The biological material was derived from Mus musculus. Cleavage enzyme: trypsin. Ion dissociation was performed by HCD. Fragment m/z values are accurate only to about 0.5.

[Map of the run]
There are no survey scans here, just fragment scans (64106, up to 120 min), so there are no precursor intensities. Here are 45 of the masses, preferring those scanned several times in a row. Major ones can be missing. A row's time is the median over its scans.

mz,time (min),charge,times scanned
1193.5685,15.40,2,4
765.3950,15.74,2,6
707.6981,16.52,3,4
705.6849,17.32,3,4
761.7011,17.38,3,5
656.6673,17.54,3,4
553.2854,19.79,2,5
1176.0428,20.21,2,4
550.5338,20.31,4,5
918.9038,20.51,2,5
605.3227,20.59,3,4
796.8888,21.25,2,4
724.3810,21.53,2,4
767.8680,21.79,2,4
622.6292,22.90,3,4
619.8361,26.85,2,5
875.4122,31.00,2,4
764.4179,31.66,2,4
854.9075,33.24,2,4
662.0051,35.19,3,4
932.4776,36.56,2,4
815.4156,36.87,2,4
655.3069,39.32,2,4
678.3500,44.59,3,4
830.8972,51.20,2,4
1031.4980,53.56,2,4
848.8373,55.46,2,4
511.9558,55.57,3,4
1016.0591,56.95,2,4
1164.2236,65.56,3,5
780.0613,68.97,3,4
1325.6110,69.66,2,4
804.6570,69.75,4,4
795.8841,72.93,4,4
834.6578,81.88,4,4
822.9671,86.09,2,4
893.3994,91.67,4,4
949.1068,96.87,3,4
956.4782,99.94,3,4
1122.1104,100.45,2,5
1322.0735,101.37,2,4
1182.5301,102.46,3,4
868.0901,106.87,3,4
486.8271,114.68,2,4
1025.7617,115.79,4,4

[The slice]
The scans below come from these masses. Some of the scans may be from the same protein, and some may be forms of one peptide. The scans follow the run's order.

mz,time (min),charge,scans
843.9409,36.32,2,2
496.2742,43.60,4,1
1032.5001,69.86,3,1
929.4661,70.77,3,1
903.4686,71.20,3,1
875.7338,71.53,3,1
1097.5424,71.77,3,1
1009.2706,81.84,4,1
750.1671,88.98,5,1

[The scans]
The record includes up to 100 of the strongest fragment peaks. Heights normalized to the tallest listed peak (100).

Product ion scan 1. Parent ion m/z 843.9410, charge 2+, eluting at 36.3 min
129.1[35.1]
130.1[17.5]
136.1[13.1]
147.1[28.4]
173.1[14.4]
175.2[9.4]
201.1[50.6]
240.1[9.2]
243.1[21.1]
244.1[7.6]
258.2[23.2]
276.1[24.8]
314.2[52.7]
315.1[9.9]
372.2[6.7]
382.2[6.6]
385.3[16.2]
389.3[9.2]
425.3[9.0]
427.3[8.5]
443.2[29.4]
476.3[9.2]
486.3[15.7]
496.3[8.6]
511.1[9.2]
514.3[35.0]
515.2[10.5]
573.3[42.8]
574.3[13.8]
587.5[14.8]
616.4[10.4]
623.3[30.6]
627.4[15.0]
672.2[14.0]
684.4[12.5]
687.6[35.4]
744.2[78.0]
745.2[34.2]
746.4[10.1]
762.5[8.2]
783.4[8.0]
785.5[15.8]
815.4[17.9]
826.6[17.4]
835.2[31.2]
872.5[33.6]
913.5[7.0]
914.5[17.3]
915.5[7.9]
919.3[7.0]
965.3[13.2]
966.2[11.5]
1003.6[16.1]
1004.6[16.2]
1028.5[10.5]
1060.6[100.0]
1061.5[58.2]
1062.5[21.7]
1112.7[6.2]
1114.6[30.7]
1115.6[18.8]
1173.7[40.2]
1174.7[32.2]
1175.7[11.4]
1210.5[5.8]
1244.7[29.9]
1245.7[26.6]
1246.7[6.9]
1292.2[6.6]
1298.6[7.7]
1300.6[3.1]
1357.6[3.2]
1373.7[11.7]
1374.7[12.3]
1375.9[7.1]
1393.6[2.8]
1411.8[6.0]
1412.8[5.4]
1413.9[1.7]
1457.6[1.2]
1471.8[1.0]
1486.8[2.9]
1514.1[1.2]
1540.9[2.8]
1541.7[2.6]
Peak labels: y1 +K (147.1); y2 +E (276.1); y3 +L (389.3); y4 +S (476.3); y5 +P (573.3); y8 +KGN (872.5); y9 +M (1003.6); y10 +G (1060.6); y11 +L (1173.7); y11^2 (587.5); y12 +A (1244.7); y13 +E (1373.7); y14 +L (1486.8); b2 +AE (201.1); b3 +L (314.2); b4 +E (443.2); b5 +A (514.3); b6 +L (627.4); b7 +G (684.4); b8 +M (815.4); b11 +KGN (1114.6); b13 +PS (1298.6); b14 +L (1411.8); b15 +E (1540.9); y1-H2O (129.1); y2-H2O (258.2); y3-NH3 (372.2); b4-H2O (425.3); b5-H2O (496.3); b14-H2O (1393.6); a2 (173.1); a5 (486.3); y13^2 or y6 (687.6); y14^2 or y7 (744.2); precursor-H2O^2 (835.2); b5+i (515.2); y5+i (574.3); y10+i (1061.5); b11+i (1115.6); y11+i (1174.7); y12+i (1245.7); y13+i (1374.7); b14+i (1412.8); b15+i (1541.7)
Peptide candidates:
* AELEALGMKGNPSLEK: 0.99

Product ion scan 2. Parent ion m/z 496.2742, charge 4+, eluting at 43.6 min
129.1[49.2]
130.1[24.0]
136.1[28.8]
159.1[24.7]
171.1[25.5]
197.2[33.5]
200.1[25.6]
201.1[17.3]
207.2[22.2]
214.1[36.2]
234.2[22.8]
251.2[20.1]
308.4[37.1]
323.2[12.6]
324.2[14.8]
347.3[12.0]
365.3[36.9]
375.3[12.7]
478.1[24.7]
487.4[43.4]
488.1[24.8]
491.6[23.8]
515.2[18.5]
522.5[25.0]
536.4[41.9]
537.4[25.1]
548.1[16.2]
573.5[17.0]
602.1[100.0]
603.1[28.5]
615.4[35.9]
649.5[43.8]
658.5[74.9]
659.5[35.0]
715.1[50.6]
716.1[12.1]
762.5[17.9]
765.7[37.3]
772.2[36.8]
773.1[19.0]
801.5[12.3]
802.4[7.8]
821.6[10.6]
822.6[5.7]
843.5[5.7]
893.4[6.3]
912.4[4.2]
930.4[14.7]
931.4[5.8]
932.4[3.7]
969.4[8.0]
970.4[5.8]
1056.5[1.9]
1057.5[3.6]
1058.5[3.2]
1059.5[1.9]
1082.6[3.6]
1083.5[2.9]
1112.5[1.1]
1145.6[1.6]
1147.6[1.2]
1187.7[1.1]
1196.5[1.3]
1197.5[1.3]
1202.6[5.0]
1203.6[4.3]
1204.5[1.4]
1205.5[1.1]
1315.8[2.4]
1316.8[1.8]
Peak labels: y2 +SK (234.2); y3 +L (347.3); y4 +M (478.1); y5 +H (615.4); y5^2 (308.4); y7 +GE (801.5); y8 +E (930.4); y10 +SK (1145.6); y10^2 (573.5); y11 +G (1202.6); y11^2 (602.1); y12 +L (1315.8); y12^2 (658.5); y13^2 +L (715.1); y14^2 +N (772.2); y14^3 (515.2); y15^2 +V (821.6); y15^3 (548.1); b3^2 +QIV (171.1); y1-H2O (129.1); y8-H2O (912.4); b3-H2O (323.2); b3-NH3 (324.2); b5-H2O (536.4); b7-H2O (762.5); a2 (214.1); b6-H2O or y12-H2O^2 (649.5); y7+i (802.4); y8+i (931.4); y11+i (1203.6); y12+i (1316.8)
Peptide candidates:
* QIVVNLLGSKEGEHMLSK: 0.99

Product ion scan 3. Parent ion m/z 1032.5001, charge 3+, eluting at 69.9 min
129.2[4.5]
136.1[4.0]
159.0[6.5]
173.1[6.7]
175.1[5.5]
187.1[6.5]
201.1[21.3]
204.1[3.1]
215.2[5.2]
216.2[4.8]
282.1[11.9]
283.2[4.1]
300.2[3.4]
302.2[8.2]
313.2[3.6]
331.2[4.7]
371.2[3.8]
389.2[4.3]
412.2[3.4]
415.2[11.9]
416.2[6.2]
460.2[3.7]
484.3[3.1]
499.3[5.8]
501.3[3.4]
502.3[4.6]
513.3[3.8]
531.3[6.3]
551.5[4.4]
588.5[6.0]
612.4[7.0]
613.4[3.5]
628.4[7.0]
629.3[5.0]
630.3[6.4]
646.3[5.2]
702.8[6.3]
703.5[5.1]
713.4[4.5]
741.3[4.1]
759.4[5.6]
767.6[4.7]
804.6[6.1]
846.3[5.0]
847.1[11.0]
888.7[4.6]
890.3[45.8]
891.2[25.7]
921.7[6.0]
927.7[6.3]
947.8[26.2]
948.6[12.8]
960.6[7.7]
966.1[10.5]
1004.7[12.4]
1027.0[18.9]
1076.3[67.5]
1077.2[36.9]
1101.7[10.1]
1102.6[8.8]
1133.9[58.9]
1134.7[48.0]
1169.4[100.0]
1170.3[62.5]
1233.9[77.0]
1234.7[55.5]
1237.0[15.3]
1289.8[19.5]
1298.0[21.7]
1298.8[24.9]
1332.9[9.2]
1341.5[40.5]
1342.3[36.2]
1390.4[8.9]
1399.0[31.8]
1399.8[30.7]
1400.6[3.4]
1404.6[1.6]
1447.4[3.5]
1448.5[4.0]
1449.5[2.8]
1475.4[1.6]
Peak labels: y1 +R (175.1); y4 +LVN (501.3); y5 +S (588.5); y7 +SE (804.6); y10 +PSI (1101.7); y10^2 (551.5); y13^2 +ERF (767.6); y16^2 +SGT (890.3); y17^2 +D (947.8); y20^2 +SGL (1076.3); y21^2 +D (1133.9); y22^2 +A (1169.4); y23^2 +E (1233.9); y25^2 +SQ (1341.5); y26^2 +D (1399.0); y27^2 +V (1448.5); y27^3 (966.1); b2 +LS (201.1); b3 +V (300.2); b4 +D (415.2); b5 +S (502.3); b6 +Q (630.3); b7 +E (759.4); b14 (1404.6); y3-NH3 (371.2); b3-H2O (282.1); b6-H2O (612.4); b7-H2O (741.3); a2 (173.1); y24^2 or b25^2 (1298.0); b6-H2O+i (613.4); y10+i (1102.6)
Peptide candidates:
* LSVDSQEADSGLDSGTERFPSISESLVNR: 0.98

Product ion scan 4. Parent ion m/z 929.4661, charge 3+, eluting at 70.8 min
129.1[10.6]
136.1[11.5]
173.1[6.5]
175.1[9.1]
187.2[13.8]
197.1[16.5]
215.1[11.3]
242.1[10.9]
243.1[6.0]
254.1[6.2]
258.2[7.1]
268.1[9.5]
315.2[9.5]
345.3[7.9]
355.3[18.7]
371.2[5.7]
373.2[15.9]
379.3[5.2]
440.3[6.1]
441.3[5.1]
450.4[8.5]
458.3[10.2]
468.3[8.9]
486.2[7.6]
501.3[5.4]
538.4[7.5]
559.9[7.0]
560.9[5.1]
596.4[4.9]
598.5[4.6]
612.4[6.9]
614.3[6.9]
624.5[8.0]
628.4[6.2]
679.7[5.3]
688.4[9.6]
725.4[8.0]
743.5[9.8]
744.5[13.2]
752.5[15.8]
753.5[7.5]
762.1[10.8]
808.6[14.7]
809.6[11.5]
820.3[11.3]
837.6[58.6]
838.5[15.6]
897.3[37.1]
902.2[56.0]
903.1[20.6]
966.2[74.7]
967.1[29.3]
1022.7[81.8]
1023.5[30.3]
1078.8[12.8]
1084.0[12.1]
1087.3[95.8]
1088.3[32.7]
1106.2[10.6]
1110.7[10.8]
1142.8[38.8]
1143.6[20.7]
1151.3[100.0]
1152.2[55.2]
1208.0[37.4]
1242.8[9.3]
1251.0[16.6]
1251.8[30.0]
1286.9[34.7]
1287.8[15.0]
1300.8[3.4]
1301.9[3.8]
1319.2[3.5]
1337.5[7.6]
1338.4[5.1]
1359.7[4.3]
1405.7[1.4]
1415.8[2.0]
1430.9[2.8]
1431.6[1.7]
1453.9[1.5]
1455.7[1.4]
Peak labels: y1 +R (175.1); y8 (744.5); y11^2 +MSR (559.9); y12^2 +E (624.5); y13^2 +Q (688.4); y14^2 +Q (752.5); y16^2 +GL (837.6); y17^2 +E (902.2); y18^2 +Q (966.2); y19^2 +L (1022.7); y20^2 +E (1087.3); y21^2 +Q (1151.3); y22^2 +L (1208.0); y23^2 +S (1251.0); y24^2 +A (1286.9); y25^2 +T (1337.5); b2 +LT (215.1); b4 +AS (373.2); b5 +L (486.2); b6 +Q (614.3); b7 +E (743.5); y5-H2O (501.3); b2-H2O (197.1); b3-H2O (268.1); b4-H2O (355.3); b5-H2O (468.3); b6-H2O (596.4); a3 (258.2); a4 (345.3); a5 (458.3); a2 or b4^2 (187.2); b7-H2O or y20^3 (725.4)
Peptide candidates:
* LTASLQELQEGLQQEMSRPGAAGSER: 0.99

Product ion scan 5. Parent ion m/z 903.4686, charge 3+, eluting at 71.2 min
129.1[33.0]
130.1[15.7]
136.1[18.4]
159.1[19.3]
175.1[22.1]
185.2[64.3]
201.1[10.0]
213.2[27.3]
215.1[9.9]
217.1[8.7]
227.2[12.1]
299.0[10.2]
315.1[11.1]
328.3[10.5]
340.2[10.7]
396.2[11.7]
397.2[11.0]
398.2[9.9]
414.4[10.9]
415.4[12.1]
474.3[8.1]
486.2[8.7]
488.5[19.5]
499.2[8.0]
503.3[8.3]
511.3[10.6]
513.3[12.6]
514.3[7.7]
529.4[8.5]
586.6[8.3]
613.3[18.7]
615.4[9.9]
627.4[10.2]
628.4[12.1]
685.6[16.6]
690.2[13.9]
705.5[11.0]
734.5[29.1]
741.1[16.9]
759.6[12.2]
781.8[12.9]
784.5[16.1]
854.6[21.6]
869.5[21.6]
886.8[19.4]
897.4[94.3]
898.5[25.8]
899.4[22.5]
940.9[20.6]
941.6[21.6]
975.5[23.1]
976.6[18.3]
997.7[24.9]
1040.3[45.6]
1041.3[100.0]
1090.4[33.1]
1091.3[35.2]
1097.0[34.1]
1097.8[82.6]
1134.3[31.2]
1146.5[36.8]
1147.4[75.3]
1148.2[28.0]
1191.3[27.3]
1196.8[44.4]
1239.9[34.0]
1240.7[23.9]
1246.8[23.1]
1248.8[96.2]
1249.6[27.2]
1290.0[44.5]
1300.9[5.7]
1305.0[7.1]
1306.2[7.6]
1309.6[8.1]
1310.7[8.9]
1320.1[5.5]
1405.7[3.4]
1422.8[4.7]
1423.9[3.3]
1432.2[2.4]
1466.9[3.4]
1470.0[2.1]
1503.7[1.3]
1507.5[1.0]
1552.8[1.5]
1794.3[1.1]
Peak labels: y3^2 +TTK (175.1); y6 +NEL (705.5); y8^2 +QY (499.2); y11 +ANK (1309.6); y12 +L (1422.8); y16^2 (940.9); y17^2 +L (997.7); y18^2 +S (1041.3); y19^2 +V (1090.4); y20^2 +S (1134.3); y21^2 +N (1191.3); y22^2 +D (1248.8); y23^2 +I (1305.0); b2 +VI (213.2); b3 +D (328.3); b5 +NS (529.4); b6 +V (628.4); y1-H2O (129.1); y12-NH3 (1405.7); b5-H2O (511.3); a2 (185.2); imm(Y) (136.1); y12+i (1423.9)
Peptide candidates:
* VIDNSVSLSELELANKQYNELTTK: 0.99

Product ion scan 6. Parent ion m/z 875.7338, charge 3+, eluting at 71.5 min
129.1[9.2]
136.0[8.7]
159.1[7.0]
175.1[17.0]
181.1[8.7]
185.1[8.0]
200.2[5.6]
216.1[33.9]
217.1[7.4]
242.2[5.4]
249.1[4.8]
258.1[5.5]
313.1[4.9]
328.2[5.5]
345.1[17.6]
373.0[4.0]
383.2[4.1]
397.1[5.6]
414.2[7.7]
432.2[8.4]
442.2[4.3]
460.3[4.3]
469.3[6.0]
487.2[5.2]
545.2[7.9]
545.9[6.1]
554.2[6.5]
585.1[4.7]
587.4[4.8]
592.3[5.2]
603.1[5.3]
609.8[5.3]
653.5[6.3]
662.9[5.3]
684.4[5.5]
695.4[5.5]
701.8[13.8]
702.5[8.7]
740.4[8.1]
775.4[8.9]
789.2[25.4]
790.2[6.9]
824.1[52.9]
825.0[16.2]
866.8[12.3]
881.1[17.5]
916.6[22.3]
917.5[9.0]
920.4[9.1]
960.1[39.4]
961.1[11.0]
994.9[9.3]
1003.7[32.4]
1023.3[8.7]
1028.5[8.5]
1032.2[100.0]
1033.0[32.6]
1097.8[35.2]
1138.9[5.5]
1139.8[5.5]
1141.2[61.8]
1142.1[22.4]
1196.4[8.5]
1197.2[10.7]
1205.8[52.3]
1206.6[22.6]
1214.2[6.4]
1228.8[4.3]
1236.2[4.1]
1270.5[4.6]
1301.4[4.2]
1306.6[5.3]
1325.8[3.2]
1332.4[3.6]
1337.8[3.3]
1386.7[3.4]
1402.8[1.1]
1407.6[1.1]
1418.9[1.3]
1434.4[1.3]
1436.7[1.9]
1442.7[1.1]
Peak labels: y1 +R (175.1); y10^2 (609.8); y11^2 +S (653.5); y12 +P (1402.8); y12^2 (701.8); y13^2 +F (775.4); y14^2 +P (824.1); y15^2 +N (881.1); y16^2 +A (916.6); y17^2 +S (960.1); y18^2 +S (1003.7); y19^2 +G (1032.2); y20^2 +M (1097.8); y21^2 +S (1141.2); y22^2 +E (1205.8); b2 +SQ (216.1); b3 +E (345.1); b4 +S (432.2); b14 (1407.6); y19-H2O^2 (1023.3); b3-NH3 (328.2); b4-H2O (414.2); b5-H2O (545.2); b14-H2O^2 (695.4)
Peptide candidates:
* SQESMGSSANPFPSLPCRNPFTDR: 0.99

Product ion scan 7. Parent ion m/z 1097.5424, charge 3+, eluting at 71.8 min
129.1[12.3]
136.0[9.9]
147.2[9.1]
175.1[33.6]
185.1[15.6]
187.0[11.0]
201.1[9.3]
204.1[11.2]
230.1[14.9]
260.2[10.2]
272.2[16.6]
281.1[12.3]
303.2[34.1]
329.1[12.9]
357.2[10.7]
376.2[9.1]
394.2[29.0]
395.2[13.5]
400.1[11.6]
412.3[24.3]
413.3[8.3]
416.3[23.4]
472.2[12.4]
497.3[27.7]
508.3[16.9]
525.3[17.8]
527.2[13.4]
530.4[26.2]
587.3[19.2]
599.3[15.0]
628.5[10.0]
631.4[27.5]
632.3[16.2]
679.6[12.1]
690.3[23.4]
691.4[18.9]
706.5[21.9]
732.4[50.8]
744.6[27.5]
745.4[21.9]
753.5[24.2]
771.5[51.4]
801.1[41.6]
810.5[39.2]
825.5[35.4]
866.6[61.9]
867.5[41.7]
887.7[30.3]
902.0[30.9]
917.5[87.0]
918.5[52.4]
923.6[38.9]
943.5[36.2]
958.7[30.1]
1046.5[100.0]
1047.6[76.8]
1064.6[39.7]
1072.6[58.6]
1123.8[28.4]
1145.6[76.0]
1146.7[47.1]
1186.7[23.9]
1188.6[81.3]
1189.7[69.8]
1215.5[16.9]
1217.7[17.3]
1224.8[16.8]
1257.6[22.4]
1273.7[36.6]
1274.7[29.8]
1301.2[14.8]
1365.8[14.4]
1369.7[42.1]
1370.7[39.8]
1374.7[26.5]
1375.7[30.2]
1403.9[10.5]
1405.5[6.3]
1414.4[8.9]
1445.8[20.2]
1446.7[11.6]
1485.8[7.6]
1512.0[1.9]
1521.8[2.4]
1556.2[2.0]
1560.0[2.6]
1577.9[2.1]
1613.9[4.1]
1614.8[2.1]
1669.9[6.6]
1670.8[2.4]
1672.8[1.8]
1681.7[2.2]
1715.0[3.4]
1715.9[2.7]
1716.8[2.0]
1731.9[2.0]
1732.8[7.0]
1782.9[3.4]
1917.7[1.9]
Peak labels: y1 +R (175.1); y2 +Q (303.2); y3 +L (416.3); y4 +N (530.4); y5 +T (631.4); y6 +T (732.4); y8 +GQ (917.5); y9 +E (1046.5); y10 +V (1145.6); y11 +Q (1273.7); y12 +T (1374.7); y13 +A (1445.8); b5 (587.3); b6 +C (690.3); b7^2 +P (394.2); b9 +GV (943.5); b9^2 (472.2); b15^2 (753.5); b17 +LL (1731.9); b17^2 (866.6); b19^2 +LA (958.7); b16-H2O^2 (801.1); a3 (357.2); y8+i (918.5); y9+i (1047.6); y10+i (1146.7); y11+i (1274.7); y13+i (1446.7)
Peptide candidates:
* VREAMCPGVSGEDSSLLLATQVEGQTTNLQR via the M+1 peak: 0.60
* VREAMCPGVSGEDSSLLLATQVEGQ(+0.98)TTNLQR: 0.15
* VREAMCPGVSGEDSSLLLATQ(+0.98)VEGQTTNLQR: 0.05

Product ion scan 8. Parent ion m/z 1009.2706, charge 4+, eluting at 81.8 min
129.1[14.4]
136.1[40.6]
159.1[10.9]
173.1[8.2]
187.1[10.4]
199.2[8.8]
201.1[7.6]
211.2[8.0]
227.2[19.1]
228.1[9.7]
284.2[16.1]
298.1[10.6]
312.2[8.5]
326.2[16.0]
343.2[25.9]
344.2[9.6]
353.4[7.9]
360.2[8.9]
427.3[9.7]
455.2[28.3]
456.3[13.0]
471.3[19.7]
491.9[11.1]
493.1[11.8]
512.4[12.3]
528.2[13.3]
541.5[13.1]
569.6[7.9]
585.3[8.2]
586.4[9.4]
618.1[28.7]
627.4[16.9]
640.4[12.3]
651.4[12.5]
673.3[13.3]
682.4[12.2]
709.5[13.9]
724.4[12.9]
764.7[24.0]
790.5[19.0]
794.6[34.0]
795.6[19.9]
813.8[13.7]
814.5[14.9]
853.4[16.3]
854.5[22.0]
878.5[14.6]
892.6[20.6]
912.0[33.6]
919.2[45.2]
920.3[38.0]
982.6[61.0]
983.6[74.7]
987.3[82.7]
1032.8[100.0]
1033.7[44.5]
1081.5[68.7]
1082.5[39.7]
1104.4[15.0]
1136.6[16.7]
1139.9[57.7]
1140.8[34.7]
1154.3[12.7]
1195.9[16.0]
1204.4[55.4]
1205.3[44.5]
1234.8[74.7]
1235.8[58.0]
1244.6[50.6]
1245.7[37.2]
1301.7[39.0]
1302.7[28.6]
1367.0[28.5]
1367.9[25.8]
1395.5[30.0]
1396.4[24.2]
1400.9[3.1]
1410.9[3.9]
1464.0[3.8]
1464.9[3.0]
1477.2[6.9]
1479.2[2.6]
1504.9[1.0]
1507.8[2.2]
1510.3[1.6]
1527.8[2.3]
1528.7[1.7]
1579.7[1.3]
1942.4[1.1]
Peak labels: y3 +PVK (343.2); y4 +K (471.3); y7 +PII (794.6); y10^2 +LTE (569.6); y11 +P (1234.8); y11^2 (618.1); y12^2 +Q(+0.98) (682.4); y14^2 +DT (790.5); y17^2 +QEE (983.6); y18^2 +V (1032.8); y20^2 +TI (1139.9); y21^2 +E (1204.4); y24^3 +PEV (912.0); y25^2 +G (1395.5); y26^2 +Y (1477.2); y29^3 +EEV (1104.4); b3 +KYY (455.2); b6 +PTA (724.4); b7 +E (853.4); b8 +E (982.6); b8^2 (491.9); b9 +V (1081.5); b9^2 (541.5); b10 +Y (1244.6); b11 +G (1301.7); b11^2 (651.4); b13 +PE (1527.8); b13^2 (764.7); b14^2 +V (813.8); b15^2 +E (878.5); b24^2 (1400.9); y1-H2O (129.1); y3-NH3 (326.2); a3 or b7^2 (427.3); imm(Y) (136.1); y7+i (795.6); b9+i (1082.5); y11+i (1235.8); b10+i (1245.7); b11+i (1302.7); b13+i (1528.7)
Peptide candidates:
* KYYPTAEEVYGPEVETIVQEEDTQ(+0.98)PLTEPIIKPVK: 0.75
* KYYPTAEEVYGPEVETIVQEEDTQPLTEPIIKPVK via the M+1 peak: 0.10
Either deamidation, or the instrument picked a heavier isotope.

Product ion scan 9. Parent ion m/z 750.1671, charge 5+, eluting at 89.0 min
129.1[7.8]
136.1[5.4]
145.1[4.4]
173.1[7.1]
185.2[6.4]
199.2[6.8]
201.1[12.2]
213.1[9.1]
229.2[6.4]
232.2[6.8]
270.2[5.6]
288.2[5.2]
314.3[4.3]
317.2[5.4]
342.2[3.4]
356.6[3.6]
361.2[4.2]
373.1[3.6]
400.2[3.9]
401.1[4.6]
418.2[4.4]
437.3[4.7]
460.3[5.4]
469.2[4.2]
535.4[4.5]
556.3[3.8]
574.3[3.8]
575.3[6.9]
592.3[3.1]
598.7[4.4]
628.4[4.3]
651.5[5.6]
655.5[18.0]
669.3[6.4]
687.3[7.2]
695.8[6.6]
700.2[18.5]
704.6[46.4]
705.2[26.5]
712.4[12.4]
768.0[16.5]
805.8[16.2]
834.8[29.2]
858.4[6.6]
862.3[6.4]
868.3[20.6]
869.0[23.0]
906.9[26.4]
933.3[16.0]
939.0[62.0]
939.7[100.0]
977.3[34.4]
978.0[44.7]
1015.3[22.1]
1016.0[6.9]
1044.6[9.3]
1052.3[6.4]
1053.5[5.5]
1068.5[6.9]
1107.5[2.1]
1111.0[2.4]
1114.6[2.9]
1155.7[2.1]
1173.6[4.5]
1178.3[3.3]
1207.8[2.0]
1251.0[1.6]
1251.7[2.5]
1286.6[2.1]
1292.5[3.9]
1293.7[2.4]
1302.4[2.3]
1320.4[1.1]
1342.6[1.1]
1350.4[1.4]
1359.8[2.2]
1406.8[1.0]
Peak labels: y2 +GR (232.2); y3 +E (361.2); y4 +V (460.3); y5 +D (575.3); y6 +H (712.4); y9 +DQI (1068.5); y11^2 +LK (655.5); y18^2 (1107.5); y19^3 +S (768.0); y20^3 +L (805.8); y21^3 +S (834.8); y22^3 +T (868.3); y23^3 +D (906.9); y24^3 +P (939.0); y25^3 +D (977.3); b2 +GS (145.1); b4 +GD (317.2); b5 +T (418.2); b7 +SS (592.3); b8 +L (705.2); b10 +ID (933.3); b5-H2O (400.2); b8-H2O (687.3); b20-H2O^2 or y26^3 (1015.3); imm(Y) (136.1)
Peptide candidates:
* GSGDTSSLIDPDTSLSELRDIYDLKDQIHDVEGR: 0.99

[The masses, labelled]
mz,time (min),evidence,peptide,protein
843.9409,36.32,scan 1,AELEALGMKGNPSLEK,Hirip3
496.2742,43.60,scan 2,QIVVNLLGSKEGEHMLSK,Synj1
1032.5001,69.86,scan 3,LSVDSQEADSGLDSGTERFPSISESLVNR,Arhgef11
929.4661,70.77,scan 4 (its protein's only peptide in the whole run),LTASLQELQEGLQQEMSRPGAAGSER,Card10 (rests on one peptide)
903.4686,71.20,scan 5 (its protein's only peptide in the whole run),VIDNSVSLSELELANKQYNELTTK,Cep290 (rests on one peptide)
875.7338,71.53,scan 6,SQESMGSSANPFPSLPCRNPFTDR,Synj1
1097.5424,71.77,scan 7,VREAMCPGVSGEDSSLLLATQVEGQTTNLQR via the M+1 peak (uncertain),"Jup, if the peptide is right"
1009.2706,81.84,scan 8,KYYPTAEEVYGPEVETIVQEEDTQ(+0.98)PLTEPIIKPVK (uncertain),Eftud2
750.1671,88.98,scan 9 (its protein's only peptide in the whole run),GSGDTSSLIDPDTSLSELRDIYDLKDQIHDVEGR,Lrrfip2 (rests on one peptide)

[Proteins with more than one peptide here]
- Scans 2 and 6: 2 peptides of Synaptojanin-1 (Synj1, Q8CHC4). These scans cover residues 296-313 and 1392-1415 of its 1574 residues.